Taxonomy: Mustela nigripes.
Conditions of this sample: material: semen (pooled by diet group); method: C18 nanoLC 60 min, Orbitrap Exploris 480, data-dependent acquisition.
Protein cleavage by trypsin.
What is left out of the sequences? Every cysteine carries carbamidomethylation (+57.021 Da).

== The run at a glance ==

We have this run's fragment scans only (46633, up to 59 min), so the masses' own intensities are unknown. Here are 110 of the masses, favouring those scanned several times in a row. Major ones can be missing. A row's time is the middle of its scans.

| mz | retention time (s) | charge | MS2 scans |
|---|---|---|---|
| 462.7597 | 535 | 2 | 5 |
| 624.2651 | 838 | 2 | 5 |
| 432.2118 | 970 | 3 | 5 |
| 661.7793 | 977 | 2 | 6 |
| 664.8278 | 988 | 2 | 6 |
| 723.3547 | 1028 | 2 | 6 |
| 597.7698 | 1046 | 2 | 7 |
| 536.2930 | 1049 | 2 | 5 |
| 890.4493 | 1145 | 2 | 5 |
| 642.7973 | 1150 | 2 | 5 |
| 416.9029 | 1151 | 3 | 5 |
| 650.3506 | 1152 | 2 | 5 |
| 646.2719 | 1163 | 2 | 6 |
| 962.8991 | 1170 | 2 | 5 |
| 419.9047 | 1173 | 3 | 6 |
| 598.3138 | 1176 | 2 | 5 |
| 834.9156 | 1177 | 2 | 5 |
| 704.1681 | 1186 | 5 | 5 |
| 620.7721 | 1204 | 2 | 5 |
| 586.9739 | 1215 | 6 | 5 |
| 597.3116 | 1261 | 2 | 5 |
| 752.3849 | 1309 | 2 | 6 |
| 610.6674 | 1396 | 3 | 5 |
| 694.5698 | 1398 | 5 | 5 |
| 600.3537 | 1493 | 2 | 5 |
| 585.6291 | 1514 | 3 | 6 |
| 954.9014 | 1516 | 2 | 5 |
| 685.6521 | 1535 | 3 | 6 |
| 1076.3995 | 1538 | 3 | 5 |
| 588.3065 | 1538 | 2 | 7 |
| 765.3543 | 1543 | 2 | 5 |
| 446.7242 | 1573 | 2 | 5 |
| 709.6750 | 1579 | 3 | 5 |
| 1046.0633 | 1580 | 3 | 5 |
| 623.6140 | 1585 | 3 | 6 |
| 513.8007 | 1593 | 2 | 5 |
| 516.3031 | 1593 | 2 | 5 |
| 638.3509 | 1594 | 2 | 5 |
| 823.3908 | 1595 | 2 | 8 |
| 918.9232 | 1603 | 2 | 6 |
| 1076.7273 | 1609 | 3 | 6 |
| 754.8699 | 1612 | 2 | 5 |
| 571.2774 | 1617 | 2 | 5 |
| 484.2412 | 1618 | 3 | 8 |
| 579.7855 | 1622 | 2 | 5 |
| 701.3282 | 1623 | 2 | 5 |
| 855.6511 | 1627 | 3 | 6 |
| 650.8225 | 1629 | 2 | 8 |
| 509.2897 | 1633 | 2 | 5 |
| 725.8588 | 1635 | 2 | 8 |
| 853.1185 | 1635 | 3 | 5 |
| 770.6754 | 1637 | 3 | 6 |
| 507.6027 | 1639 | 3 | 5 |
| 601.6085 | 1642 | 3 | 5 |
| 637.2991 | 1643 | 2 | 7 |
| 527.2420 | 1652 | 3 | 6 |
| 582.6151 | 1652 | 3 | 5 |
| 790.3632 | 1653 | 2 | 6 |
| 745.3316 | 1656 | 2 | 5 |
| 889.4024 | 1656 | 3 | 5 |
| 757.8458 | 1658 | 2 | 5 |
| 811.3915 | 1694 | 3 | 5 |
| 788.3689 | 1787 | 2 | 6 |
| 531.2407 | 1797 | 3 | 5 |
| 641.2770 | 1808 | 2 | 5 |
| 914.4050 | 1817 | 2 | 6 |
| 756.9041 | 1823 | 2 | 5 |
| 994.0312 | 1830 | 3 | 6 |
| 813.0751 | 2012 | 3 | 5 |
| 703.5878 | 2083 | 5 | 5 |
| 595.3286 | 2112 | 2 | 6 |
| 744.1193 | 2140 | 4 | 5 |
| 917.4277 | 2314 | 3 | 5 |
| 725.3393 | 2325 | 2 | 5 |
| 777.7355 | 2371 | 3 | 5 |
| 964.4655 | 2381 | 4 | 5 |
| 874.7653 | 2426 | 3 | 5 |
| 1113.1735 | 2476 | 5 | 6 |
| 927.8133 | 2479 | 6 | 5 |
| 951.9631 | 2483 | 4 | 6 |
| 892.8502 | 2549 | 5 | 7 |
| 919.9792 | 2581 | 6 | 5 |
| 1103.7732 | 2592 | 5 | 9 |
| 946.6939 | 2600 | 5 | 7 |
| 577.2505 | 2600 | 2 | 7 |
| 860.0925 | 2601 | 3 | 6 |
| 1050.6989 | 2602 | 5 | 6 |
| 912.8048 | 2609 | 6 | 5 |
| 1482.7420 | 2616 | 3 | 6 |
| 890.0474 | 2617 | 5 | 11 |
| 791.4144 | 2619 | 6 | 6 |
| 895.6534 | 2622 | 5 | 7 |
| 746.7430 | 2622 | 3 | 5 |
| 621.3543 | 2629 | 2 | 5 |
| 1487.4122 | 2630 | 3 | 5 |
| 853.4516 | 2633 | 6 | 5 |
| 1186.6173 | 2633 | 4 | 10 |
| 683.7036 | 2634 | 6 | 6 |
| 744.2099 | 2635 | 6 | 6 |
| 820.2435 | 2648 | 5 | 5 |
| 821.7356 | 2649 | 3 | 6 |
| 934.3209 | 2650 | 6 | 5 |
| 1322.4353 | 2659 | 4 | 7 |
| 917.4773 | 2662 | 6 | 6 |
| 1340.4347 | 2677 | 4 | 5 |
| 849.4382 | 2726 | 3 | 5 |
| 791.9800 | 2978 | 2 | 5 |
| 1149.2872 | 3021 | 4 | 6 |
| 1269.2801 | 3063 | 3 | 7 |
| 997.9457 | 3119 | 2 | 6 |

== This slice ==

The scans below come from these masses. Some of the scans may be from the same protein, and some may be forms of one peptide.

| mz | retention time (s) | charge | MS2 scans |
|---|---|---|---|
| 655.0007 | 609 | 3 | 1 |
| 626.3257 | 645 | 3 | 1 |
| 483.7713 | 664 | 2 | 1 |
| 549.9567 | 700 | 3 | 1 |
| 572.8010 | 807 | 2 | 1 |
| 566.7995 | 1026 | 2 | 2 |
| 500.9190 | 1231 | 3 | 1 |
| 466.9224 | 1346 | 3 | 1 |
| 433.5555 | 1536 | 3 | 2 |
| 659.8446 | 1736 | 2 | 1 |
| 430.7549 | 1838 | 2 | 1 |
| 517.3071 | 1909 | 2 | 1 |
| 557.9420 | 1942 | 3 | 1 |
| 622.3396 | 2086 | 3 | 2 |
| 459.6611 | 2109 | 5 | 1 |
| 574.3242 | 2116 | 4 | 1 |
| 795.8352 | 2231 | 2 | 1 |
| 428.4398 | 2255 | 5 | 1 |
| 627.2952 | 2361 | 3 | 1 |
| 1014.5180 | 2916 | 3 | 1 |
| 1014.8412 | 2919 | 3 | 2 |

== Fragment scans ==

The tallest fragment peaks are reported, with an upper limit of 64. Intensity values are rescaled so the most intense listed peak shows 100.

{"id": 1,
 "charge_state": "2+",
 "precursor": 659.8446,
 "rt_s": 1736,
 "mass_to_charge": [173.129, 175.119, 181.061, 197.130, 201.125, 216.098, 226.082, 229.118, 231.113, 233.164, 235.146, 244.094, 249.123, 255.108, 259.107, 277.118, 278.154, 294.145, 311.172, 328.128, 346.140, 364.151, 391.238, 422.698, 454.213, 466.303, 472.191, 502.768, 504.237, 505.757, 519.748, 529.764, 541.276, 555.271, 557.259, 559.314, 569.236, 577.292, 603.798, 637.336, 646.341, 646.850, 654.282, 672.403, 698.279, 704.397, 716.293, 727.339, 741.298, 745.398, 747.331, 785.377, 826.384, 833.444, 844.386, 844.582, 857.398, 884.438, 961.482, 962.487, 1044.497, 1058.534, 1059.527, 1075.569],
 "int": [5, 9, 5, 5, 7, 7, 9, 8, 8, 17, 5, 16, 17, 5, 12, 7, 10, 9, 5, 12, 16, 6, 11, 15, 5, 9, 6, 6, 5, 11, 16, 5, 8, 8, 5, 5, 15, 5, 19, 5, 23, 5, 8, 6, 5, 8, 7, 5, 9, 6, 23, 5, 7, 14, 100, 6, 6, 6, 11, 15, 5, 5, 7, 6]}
ID: FLPSEWQVANK
Estimated confidence: 0.90
From: Tektin (TEKT1, M3YIX1, Mustela putorius)
Peak labels:
559.314 y5+
745.398 y6+
961.482 y8+
529.764 y9++
1058.534 b9+
577.292 y10-H2O++
233.164 a2+
Another precursor seems to contribute: ENLEEEAIIMK (2+, m/z 659.83): b2+ 244.094, y2+ 278.154, y3+ 391.238, y6+ 704.397, y7+ 833.444, y8+ 962.487, y9+ 1075.569

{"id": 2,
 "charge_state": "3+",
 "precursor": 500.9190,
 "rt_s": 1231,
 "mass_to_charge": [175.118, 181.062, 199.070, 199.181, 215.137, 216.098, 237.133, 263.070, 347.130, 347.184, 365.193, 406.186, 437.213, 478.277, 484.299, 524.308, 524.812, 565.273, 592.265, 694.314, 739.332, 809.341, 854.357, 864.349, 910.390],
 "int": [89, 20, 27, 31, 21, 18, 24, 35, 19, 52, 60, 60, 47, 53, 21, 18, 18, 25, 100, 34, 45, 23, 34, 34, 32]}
ID: HVQILTDEQFDR
Estimated confidence: 0.99
From: EF-hand calcium-binding domain-containing protein 6 (EFCAB6, A0A8U0SB24, Mustela putorius)
Peak labels:
175.118 y1+
437.213 y3+
565.273 y4+
694.314 y5+
809.341 y6+
910.390 y7+
237.133 b2+
365.193 b3+
478.277 b4+
347.184 b3-H2O+
215.137 internal LT
Another precursor seems to contribute: M[Oxidation]DFWCAR (2+, m/z 501.20): b2+ 263.070, y3+ 406.186, y4+ 592.265, y5+ 739.332, y6+ 854.357

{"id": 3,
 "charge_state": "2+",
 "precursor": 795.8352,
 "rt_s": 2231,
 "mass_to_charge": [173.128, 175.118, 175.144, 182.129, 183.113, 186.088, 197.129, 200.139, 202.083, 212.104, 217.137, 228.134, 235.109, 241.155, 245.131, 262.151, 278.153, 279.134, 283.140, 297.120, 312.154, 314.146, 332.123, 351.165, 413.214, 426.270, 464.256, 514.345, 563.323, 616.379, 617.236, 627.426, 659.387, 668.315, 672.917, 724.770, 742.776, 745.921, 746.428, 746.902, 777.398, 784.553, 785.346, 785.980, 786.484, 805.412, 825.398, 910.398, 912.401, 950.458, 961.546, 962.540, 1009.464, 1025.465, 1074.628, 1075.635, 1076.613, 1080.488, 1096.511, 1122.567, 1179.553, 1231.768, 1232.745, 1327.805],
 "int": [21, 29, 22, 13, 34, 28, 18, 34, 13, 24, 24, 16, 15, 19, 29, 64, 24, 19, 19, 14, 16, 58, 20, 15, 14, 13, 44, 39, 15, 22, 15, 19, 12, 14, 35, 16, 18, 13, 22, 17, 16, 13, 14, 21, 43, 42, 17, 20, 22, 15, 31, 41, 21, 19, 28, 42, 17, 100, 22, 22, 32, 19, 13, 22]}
ID: ADFCAIEDIYCGR via the M+1 peak
Estimated confidence: 0.55
From: Disintegrin and metalloproteinase domain-containing protein 21-like (LOC101683090, A0A8U0NHF5, Mustela putorius), if the peptide is right
Peak labels:
175.118 y1+
668.315 y5+
912.401 y7+
1025.465 y8+
1096.511 y9+

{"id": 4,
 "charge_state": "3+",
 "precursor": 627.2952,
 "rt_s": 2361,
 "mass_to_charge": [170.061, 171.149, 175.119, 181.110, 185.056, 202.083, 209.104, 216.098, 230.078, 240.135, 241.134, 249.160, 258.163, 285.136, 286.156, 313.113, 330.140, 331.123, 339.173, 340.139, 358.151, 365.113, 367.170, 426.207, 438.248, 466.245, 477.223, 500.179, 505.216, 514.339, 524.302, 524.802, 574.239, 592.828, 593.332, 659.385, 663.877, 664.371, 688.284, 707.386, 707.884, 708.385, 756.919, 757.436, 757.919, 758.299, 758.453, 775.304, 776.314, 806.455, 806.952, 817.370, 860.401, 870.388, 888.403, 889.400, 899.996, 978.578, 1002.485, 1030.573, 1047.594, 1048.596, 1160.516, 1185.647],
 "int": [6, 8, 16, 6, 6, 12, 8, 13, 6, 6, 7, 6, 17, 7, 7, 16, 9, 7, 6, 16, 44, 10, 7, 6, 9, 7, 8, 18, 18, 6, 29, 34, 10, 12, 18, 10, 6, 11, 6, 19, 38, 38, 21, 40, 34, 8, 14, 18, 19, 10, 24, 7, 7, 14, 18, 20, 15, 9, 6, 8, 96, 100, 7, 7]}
ID: DNTIYIDEVLCTHMR
Estimated confidence: 0.45
From: Tektin (TEKT1, M3YIX1, Mustela putorius), if the peptide is right
Peak labels:
175.119 y1+
817.370 y6+
1160.516 y9+
230.078 b2+
331.123 b3+
313.113 b3-H2O+
202.083 a2+

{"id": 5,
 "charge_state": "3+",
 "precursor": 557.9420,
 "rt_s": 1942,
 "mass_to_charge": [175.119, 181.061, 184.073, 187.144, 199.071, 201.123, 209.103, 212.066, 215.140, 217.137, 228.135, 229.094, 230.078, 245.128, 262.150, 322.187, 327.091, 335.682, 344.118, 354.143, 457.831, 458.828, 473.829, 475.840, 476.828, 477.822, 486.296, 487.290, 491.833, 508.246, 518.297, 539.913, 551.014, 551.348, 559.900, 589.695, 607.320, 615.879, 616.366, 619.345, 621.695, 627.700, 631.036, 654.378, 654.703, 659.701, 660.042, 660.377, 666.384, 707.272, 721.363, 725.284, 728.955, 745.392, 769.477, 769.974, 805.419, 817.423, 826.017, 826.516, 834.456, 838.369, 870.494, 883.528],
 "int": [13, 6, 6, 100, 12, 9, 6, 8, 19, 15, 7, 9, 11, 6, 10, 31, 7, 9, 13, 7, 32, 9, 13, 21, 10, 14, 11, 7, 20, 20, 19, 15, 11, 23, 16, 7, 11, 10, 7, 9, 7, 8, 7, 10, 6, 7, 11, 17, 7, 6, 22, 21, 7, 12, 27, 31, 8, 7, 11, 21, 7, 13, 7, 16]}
ID: AHDEGGTGLLNVADFR
Estimated confidence: 0.99
From: EF-hand calcium-binding domain-containing protein 6 (EFCAB6, A0A8U0SB24, Mustela putorius)
Peak labels:
175.119 y1+
322.187 y2+
508.246 y4+
607.320 y5+
721.363 y6+
209.103 b2+
725.284 b8+
838.369 b9+
817.423 y7-NH3+
707.272 b8-H2O+
354.143 b8-H2O++

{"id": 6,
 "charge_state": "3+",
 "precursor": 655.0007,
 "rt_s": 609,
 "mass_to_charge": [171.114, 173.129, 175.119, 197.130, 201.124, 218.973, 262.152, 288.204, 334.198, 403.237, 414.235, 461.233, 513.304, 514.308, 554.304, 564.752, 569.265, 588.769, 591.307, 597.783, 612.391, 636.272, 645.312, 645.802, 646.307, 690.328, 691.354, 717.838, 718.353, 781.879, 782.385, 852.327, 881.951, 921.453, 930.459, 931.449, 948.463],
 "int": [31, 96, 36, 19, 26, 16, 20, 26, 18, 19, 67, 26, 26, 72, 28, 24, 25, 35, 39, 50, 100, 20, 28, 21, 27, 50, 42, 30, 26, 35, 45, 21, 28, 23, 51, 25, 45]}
ID: TVTVKEEEVGEAHHEIR
Estimated confidence: 0.99
From: Disintegrin and metalloproteinase domain-containing protein 21-like (LOC101683090, A0A8U0NHF5, Mustela putorius)
Peak labels:
175.119 y1+
288.204 y2+
554.304 y4+
691.354 y5+
948.463 y8+
717.838 y12++
781.879 y13++
881.951 y15++
201.124 b2+
930.459 y8-H2O+
931.449 y8-NH3+
173.129 a2+
782.385 y13++ M+1

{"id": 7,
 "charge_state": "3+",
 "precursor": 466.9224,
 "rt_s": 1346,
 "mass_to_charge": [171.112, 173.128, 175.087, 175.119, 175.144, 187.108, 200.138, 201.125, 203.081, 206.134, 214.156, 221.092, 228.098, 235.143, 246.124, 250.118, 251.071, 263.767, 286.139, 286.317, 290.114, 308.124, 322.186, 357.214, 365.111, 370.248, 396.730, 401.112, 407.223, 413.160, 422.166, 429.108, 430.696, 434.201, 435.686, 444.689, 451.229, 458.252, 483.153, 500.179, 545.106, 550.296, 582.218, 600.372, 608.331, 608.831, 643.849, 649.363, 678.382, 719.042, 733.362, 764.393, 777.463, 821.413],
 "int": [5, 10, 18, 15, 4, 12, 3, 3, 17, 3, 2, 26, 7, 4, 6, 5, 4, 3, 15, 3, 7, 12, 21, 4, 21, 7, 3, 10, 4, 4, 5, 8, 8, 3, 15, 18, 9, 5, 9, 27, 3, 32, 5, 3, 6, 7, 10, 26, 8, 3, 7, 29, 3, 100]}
ID: LSVTLNYREFR via the M+1 peak
Estimated confidence: 0.30
From: EF-hand calcium-binding domain-containing protein 6 (EFCAB6, A0A8U0SB24, Mustela putorius), if the peptide is right
Peak labels:
175.119 y1+
322.186 y2+
451.229 y3+
201.125 b2+
434.201 y3-NH3+
173.128 a2+

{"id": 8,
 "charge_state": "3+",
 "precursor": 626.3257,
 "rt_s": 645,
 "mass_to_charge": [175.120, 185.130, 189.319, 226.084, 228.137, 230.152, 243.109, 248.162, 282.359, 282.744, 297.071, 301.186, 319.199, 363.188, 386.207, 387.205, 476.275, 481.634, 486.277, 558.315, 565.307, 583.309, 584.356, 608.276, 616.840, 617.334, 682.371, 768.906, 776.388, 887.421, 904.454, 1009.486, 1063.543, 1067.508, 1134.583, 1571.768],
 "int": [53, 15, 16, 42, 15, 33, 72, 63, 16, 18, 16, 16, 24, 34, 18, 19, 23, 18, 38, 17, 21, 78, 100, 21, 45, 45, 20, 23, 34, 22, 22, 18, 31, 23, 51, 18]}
ID: NQVTATKADGSTQVIDTK
Estimated confidence: 0.90
From: Dihydrolipoyl dehydrogenase (M1EKZ0, Mustela putorius)
Peak labels:
248.162 y2+
363.188 y3+
476.275 y4+
1063.543 y10+
1134.583 y11+
682.371 y13++
243.109 b2+
230.152 y2-H2O+
558.315 y5-NH3+
226.084 b2-NH3+
301.186 internal ATK

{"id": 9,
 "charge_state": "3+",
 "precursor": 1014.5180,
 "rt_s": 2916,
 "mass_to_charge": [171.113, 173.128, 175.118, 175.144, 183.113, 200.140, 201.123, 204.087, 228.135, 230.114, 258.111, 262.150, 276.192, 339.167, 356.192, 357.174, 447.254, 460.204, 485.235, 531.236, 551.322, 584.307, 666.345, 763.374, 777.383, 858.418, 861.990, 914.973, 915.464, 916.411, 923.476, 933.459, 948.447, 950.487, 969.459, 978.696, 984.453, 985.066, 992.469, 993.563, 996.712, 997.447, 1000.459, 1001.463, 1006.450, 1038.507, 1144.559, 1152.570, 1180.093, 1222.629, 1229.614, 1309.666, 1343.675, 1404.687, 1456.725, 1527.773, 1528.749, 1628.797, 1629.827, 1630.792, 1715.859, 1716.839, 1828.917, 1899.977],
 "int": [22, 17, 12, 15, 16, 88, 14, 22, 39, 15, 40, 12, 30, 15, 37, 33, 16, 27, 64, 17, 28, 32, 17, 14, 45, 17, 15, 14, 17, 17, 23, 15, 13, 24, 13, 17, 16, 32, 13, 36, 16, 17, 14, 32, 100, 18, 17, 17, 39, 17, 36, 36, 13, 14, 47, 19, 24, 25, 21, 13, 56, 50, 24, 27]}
ID: NIQEVVASSDVALSTAFSALDKEDTGFVK
Estimated confidence: 0.99
From: EF-hand calcium-binding domain-containing protein 6 (EFCAB6, A0A8U0SB24, Mustela putorius)
Peak labels:
551.322 y5+
666.345 y6+
923.476 y8+
1038.507 y9+
1222.629 y11+
1309.666 y12+
1456.725 y13+
1527.773 y14+
1628.797 y15+
1715.859 y16+
858.418 y16++
1828.917 y17+
914.973 y17++
1899.977 y18+
950.487 y18++
1144.559 y22++
1180.093 y23++
1229.614 y24++
1343.675 y26++
228.135 b2+
356.192 b3+
485.235 b4+
584.307 b5+
777.383 y7-H2O+
339.167 b3-NH3+
200.140 a2+
171.113 internal VA
173.128 internal LS-CO
183.113 internal LS-H2O
201.123 internal LS
230.114 internal QE-CO
258.111 internal QE
357.174 internal QEV

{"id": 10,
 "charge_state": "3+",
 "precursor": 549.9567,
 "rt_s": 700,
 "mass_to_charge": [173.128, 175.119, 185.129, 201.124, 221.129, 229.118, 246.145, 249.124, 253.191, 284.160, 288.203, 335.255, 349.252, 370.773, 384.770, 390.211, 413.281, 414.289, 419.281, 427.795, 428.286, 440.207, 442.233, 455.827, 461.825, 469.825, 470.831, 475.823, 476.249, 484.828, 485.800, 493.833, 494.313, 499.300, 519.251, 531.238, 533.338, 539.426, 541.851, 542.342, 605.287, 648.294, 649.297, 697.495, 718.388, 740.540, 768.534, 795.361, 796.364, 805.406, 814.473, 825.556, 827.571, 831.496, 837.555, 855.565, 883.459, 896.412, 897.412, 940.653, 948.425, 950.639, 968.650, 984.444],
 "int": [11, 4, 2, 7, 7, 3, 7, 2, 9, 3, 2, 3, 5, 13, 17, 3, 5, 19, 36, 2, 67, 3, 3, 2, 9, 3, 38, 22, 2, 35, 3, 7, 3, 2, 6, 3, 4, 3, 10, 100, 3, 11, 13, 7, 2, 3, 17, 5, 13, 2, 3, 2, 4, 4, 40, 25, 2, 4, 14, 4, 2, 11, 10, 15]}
ID: KSDGKIDVSIEGASGGK
Estimated confidence: 0.60
From: Dihydrolipoyl dehydrogenase (M1EKZ0, Mustela putorius), if the peptide is right
Peak labels:
476.249 y6+
605.287 y7+
805.406 y9+
Another precursor seems to contribute: LSTFEETNR (2+, m/z 548.77): y1+ 175.119, b2+ 201.124, y3+ 390.211, y4+ 519.251, y5+ 648.294, y6+ 795.361, y7+ 896.412

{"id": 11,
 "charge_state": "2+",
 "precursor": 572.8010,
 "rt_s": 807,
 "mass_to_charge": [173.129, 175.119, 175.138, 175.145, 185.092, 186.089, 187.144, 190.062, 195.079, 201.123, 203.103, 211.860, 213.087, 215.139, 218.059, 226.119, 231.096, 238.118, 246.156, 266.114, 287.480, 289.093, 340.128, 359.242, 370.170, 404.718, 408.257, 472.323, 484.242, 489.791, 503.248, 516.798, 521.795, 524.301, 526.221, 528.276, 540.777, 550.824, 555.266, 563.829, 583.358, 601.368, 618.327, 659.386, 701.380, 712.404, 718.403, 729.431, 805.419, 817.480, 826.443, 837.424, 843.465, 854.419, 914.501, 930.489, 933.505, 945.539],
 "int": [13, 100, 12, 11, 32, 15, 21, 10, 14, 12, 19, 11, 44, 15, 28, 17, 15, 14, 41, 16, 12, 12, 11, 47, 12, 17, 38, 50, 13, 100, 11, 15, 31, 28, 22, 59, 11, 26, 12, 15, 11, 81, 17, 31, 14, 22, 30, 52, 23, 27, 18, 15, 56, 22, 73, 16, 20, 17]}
ID: ETANQELLAR
Estimated confidence: 0.99
From: EF-hand calcium-binding domain-containing protein 6 (EFCAB6, A0A8U0SB24, Mustela putorius)
Peak labels:
175.119 y1+
246.156 y2+
359.242 y3+
472.323 y4+
601.368 y5+
729.431 y6+
843.465 y7+
914.501 y8+
231.096 b2+
583.358 y5-H2O+
712.404 y6-NH3+
826.443 y7-NH3+
213.087 b2-H2O+
526.221 b5-H2O+
203.103 a2+
186.089 internal AN

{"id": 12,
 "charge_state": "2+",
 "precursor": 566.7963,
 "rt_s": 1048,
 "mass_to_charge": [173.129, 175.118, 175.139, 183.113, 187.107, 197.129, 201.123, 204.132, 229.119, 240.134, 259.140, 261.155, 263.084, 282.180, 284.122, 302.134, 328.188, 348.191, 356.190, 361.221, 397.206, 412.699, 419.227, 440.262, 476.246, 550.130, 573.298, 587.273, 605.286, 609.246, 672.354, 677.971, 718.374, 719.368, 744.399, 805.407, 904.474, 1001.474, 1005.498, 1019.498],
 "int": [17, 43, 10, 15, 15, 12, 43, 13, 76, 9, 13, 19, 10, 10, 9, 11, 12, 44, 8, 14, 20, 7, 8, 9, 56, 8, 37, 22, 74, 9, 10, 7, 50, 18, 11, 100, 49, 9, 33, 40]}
ID: IDVSIEGASGGK
Estimated confidence: 0.99
From: Dihydrolipoyl dehydrogenase (M1EKZ0, Mustela putorius)
Peak labels:
204.132 y2+
261.155 y3+
348.191 y4+
419.227 y5+
476.246 y6+
605.286 y7+
718.374 y8+
805.407 y9+
904.474 y10+
1019.498 y11+
229.119 b2+
328.188 b3+
187.107 y2-NH3+
587.273 y7-H2O+
1001.474 y11-H2O+
397.206 b4-H2O+
201.123 a2+
284.122 internal DVS-H2O
302.134 internal DVS

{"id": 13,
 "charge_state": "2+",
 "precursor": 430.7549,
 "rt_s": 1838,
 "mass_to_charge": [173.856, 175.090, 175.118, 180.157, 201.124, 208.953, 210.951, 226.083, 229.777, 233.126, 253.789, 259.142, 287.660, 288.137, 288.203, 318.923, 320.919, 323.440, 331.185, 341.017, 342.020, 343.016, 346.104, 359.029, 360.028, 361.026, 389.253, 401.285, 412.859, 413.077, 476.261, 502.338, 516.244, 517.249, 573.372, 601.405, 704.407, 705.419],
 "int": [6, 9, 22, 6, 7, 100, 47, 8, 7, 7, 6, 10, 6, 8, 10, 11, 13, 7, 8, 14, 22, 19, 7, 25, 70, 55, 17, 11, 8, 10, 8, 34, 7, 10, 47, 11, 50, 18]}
ID: GVMALLTR
Estimated confidence: 0.90
From: Tektin (TEKT1, M3YIX1, Mustela putorius)
Peak labels:
175.118 y1+
389.253 y3+
502.338 y4+
573.372 y5+
704.407 y6+
288.137 b3+
259.142 y2-NH3+

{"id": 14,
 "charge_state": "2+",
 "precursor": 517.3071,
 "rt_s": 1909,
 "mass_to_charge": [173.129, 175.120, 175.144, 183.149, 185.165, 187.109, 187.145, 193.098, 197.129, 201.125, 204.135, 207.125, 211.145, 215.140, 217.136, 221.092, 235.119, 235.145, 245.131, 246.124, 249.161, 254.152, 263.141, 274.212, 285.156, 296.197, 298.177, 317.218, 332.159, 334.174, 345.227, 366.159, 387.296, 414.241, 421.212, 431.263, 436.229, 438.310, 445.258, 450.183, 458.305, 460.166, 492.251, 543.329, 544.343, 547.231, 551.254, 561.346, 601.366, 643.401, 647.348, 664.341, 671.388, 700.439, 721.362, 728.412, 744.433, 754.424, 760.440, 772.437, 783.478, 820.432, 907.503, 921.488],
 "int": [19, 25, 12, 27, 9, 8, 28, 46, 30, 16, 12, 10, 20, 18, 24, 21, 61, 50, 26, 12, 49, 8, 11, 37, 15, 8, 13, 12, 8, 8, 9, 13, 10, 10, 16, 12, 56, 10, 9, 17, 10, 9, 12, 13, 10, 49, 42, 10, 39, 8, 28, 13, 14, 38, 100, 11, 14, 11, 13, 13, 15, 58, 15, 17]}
ID: GYIVGINLGK
Estimated confidence: 0.99
From: non-specific serine/threonine protein kinase (TSSK2, M3Z833, Mustela putorius)
Peak labels:
204.135 y2+
317.218 y3+
431.263 y4+
544.343 y5+
601.366 y6+
700.439 y7+
221.092 b2+
334.174 b3+
187.109 y2-NH3+
414.241 y4-NH3+
193.098 a2+

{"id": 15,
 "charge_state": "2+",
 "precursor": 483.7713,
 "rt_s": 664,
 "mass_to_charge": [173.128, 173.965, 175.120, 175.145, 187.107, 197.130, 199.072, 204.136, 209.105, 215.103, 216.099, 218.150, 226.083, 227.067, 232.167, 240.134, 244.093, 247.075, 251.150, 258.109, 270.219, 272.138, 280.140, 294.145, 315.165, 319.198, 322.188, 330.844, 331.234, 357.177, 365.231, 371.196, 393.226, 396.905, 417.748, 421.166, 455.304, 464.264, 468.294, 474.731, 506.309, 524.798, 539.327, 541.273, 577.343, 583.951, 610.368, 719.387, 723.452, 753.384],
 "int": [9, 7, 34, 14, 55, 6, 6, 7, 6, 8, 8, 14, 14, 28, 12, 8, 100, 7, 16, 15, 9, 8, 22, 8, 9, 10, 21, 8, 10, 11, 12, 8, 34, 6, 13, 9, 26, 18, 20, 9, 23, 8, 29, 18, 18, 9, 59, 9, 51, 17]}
ID: DQLAAHLAK
Estimated confidence: 0.99
From: Tektin (TEKT1, M3YIX1, Mustela putorius)
Peak labels:
218.150 y2+
331.234 y3+
468.294 y4+
539.327 y5+
610.368 y6+
723.452 y7+
244.093 b2+
357.177 b3+
417.748 y8-NH3++
226.083 b2-H2O+
227.067 b2-NH3+
216.099 a2+
209.105 internal AH
251.150 internal HL
280.140 internal AAH
322.188 internal AHL
393.226 internal LAAH

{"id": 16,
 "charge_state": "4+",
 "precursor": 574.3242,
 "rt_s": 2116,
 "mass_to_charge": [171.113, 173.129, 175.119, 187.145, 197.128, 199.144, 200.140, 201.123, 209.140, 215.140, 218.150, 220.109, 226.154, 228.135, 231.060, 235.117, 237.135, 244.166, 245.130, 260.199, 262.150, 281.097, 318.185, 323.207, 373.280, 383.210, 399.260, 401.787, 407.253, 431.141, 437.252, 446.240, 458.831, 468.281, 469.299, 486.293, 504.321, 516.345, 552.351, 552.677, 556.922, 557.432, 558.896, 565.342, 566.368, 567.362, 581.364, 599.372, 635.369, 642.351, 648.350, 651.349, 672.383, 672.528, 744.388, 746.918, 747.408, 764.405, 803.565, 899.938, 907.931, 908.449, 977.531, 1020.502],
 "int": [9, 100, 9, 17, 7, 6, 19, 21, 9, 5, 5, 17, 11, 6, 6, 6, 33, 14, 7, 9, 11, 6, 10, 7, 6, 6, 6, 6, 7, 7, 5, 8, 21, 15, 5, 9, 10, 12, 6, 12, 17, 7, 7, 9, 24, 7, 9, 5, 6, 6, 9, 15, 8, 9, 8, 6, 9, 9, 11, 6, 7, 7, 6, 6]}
ID: RLHIDEILSHSWLQPPKPK
Estimated confidence: 0.90
From: non-specific serine/threonine protein kinase (TSSK2, M3Z833, Mustela putorius)
Peak labels:
244.166 y2+
566.368 y5+
407.253 b3+
635.369 b5+
318.185 b5++
764.405 b6+
651.349 b11++
744.388 b12++
226.154 y2-H2O+
642.351 b11-H2O++

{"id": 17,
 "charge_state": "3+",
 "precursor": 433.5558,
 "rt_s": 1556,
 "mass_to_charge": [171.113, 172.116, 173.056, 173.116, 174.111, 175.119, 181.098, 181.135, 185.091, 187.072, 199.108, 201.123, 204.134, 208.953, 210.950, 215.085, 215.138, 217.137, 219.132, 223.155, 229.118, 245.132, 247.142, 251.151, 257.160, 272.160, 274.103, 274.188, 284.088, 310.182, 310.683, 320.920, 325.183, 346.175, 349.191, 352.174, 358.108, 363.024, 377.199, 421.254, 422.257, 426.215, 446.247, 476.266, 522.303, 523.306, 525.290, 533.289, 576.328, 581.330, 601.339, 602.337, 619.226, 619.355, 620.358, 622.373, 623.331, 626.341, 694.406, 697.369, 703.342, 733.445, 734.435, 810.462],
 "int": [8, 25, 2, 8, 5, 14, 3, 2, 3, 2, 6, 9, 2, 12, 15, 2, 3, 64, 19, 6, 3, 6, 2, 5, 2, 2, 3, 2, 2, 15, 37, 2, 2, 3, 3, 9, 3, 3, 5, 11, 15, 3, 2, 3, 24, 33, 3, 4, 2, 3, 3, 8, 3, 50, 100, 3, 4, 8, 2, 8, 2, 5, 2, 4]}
ID: EMDILATVNHR
Estimated confidence: 0.90
From: non-specific serine/threonine protein kinase (TSSK2, M3Z833, Mustela putorius)
Peak labels:
175.119 y1+
426.215 y3+
525.290 y4+
626.341 y5+
697.369 y6+
349.191 y6++
810.462 y7+
358.108 b3-H2O+

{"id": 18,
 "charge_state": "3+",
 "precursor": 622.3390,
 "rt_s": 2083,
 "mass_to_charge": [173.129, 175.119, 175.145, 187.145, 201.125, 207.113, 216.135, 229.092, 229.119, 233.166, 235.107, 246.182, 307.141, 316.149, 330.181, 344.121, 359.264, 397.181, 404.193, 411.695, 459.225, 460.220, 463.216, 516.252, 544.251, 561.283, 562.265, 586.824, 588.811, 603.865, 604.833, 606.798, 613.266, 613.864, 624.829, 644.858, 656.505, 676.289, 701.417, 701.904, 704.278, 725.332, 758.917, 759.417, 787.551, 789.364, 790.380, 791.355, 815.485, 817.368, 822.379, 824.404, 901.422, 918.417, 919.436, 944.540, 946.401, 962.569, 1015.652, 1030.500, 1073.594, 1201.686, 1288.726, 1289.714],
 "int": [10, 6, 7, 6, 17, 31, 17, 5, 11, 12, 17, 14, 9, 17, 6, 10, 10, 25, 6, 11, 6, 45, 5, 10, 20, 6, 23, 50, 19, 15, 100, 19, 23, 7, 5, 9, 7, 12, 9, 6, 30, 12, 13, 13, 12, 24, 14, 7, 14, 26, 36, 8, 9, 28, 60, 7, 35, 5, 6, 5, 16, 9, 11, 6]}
ID: FSLDISKEESQQLIVK via the M+1 peak
Estimated confidence: 0.99
From: EF-hand calcium-binding domain-containing protein 6 (EFCAB6, A0A8U0SB24, Mustela putorius)
Peak labels:
246.182 y2+
359.264 y3+
815.485 y7+
944.540 y8+
1073.594 y9+
1201.686 y10+
1288.726 y11+
644.858 y11++
758.917 y13++
235.107 b2+
463.216 b4+
330.181 b3-H2O+
516.252 b9-H2O++
207.113 a2+
759.417 y13++ M+1

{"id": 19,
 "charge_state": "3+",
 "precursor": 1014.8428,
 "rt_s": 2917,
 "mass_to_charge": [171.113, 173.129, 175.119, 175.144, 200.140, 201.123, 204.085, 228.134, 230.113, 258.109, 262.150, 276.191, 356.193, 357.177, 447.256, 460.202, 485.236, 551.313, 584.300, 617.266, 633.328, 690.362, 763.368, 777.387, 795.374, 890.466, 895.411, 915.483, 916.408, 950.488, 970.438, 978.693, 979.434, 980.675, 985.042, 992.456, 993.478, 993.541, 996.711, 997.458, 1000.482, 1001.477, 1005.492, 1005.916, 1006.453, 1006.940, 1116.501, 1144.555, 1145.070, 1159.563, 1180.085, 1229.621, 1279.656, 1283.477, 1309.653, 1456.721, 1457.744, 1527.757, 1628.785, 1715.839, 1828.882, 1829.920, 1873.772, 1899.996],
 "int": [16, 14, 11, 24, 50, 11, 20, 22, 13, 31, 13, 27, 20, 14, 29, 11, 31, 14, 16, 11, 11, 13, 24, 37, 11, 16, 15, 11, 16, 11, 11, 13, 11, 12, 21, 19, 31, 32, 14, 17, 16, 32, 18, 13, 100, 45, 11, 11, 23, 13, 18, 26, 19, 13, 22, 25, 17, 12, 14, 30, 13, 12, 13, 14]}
ID: NIQEVVASSDVALSTAFSALDKEDTGFVK via the M+1 peak
Estimated confidence: 0.99
From: EF-hand calcium-binding domain-containing protein 6 (EFCAB6, A0A8U0SB24, Mustela putorius)
Peak labels:
551.313 y5+
795.374 y7+
1309.653 y12+
1456.721 y13+
1527.757 y14+
1628.785 y15+
1715.839 y16+
1899.996 y18+
950.488 y18++
1144.555 y22++
1180.085 y23++
1229.621 y24++
228.134 b2+
356.193 b3+
485.236 b4+
584.300 b5+
777.387 y7-H2O+
200.140 a2+
357.177 internal QEV

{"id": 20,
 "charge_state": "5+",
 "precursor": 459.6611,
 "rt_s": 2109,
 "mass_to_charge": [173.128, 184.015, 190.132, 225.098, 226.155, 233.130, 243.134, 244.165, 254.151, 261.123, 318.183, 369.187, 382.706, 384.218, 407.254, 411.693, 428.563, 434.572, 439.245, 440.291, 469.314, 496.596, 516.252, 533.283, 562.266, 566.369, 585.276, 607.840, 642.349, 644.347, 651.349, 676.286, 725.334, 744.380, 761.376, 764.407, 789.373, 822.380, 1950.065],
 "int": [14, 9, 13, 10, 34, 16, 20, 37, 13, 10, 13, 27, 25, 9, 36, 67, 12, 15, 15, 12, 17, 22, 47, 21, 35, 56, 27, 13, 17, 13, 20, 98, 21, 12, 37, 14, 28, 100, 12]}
Same neutral mass as scan 16, in a different charge state and at about the same time. The peaks in common include that scan's b3+, b5++, b6+, b11++, b12++, y2+ and y5+.
ID: RLHIDEILSHSWLQPPKPK
Estimated confidence: 0.99
From: non-specific serine/threonine protein kinase (TSSK2, M3Z833, Mustela putorius)
Peak labels:
244.165 y2+
469.314 y4+
566.369 y5+
407.254 b3+
318.183 b5++
764.407 b6+
382.706 b6++
439.245 b7++
607.840 b10++
651.349 b11++
434.572 b11+++
744.380 b12++
496.596 b12+++
226.155 y2-H2O+
644.347 y11-NH3++
642.349 b11-H2O++

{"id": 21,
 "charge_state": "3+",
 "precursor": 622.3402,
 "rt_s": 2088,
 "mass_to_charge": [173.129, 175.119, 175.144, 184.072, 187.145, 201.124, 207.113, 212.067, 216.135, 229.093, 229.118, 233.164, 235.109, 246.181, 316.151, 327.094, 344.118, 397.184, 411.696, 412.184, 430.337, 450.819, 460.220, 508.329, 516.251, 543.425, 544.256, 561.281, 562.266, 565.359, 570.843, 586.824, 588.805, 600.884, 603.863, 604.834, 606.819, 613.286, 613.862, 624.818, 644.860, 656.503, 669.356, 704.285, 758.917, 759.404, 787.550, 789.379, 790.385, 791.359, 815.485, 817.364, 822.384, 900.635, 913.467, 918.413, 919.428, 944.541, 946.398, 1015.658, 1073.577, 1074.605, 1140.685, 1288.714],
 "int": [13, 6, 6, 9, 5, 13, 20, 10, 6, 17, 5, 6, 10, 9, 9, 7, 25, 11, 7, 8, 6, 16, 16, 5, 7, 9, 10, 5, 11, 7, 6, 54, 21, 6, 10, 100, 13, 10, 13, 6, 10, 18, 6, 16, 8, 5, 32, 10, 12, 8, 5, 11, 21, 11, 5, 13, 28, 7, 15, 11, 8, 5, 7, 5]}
ID: FSLDISKEESQQLIVK via the M+1 peak
Estimated confidence: 0.90
From: EF-hand calcium-binding domain-containing protein 6 (EFCAB6, A0A8U0SB24, Mustela putorius)
Peak labels:
246.181 y2+
944.541 y8+
1073.577 y9+
1288.714 y11+
644.860 y11++
758.917 y13++
235.109 b2+
516.251 b9-H2O++
207.113 a2+

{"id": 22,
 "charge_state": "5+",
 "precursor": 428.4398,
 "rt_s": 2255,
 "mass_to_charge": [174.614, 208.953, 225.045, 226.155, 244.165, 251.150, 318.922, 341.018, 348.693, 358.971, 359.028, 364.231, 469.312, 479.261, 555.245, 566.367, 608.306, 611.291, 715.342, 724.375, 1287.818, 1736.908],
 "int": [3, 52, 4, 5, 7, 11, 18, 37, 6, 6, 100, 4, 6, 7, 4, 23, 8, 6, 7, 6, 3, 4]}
Relative to scan 16, the neutral mass is about 156.11 Da lighter. Recurring here: scan 16's y2+ and y5+. Shifted by that mass: scan 16's b3+ to 251.150 (b2+ here), b5+ to 479.261 (b4+ here), b6+ to 608.306 (b5+ here).
ID: LHIDEILSHSWLQPPKPK
Estimated confidence: 0.90
From: non-specific serine/threonine protein kinase (TSSK2, M3Z833, Mustela putorius)
Peak labels:
244.165 y2+
469.312 y4+
566.367 y5+
251.150 b2+
364.231 b3+
479.261 b4+
608.306 b5+
226.155 y2-H2O+

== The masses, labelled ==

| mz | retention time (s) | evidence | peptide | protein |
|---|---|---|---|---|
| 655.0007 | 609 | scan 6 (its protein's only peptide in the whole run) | TVTVKEEEVGEAHHEIR | Disintegrin and metalloproteinase domain-containing protein 21-like (A0A8U0NHF5) (rests on one peptide) |
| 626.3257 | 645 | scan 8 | NQVTATKADGSTQVIDTK | Dihydrolipoyl dehydrogenase (M1EKZ0) |
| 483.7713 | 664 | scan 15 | DQLAAHLAK | TEKT1 |
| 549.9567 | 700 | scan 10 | KSDGKIDVSIEGASGGK (uncertain) | Dihydrolipoyl dehydrogenase (M1EKZ0), if the peptide is right |
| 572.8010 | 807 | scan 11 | ETANQELLAR | EFCAB6 |
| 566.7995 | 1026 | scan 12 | IDVSIEGASGGK | Dihydrolipoyl dehydrogenase (M1EKZ0) |
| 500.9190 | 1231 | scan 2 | HVQILTDEQFDR | EFCAB6 |
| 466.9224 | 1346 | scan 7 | LSVTLNYREFR via the M+1 peak (only a guess) | EFCAB6, if the peptide is right |
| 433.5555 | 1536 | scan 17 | EMDILATVNHR | TSSK2 |
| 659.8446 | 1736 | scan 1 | FLPSEWQVANK | TEKT1 |
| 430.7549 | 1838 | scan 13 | GVMALLTR | TEKT1 |
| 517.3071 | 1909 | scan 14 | GYIVGINLGK | TSSK2 |
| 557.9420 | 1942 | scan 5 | AHDEGGTGLLNVADFR | EFCAB6 |
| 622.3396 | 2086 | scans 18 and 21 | FSLDISKEESQQLIVK via the M+1 peak | EFCAB6 |
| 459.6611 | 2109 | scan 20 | RLHIDEILSHSWLQPPKPK | TSSK2 |
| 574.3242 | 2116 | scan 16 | RLHIDEILSHSWLQPPKPK | TSSK2 |
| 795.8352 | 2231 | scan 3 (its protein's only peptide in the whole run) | ADFCAIEDIYCGR via the M+1 peak (uncertain) | Disintegrin and metalloproteinase domain-containing protein 21-like (A0A8U0NHF5), if the peptide is right (rests on one peptide) |
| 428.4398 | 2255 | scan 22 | LHIDEILSHSWLQPPKPK | TSSK2 |
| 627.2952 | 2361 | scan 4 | DNTIYIDEVLCTHMR (only a guess) | TEKT1, if the peptide is right |
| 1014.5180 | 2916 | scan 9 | NIQEVVASSDVALSTAFSALDKEDTGFVK | EFCAB6 |
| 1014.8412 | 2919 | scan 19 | NIQEVVASSDVALSTAFSALDKEDTGFVK via the M+1 peak | EFCAB6 |

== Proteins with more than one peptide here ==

- Scans 1, 13 and 15: 3 peptides of Tektin (TEKT1, M3YIX1, Mustela putorius). These scans cover residues 11-21, 145-152 and 276-284 of its 418 residues. Scan 4 may belong here too.
- Scans 2, 5, 9, 11, 18, 19 and 21: 5 peptides of EF-hand calcium-binding domain-containing protein 6 (EFCAB6, A0A8U0SB24, Mustela putorius). These scans cover residues 1088-1116, 1186-1195, 1234-1245, 1381-1396 and 1471-1486 of its 1634 residues. Scan 7 may belong here too.
- Scans 8 and 12: 2 peptides of Dihydrolipoyl dehydrogenase (M1EKZ0, Mustela putorius). These scans cover residues 162-179 and 291-302 of its 510 residues. Scan 10 may belong here too.
- Scans 14, 16, 17, 20 and 22: 4 peptides of non-specific serine/threonine protein kinase (TSSK2, M3Z833, Mustela putorius). These scans cover residues 11-20, 60-70 and 260-278 of its 362 residues.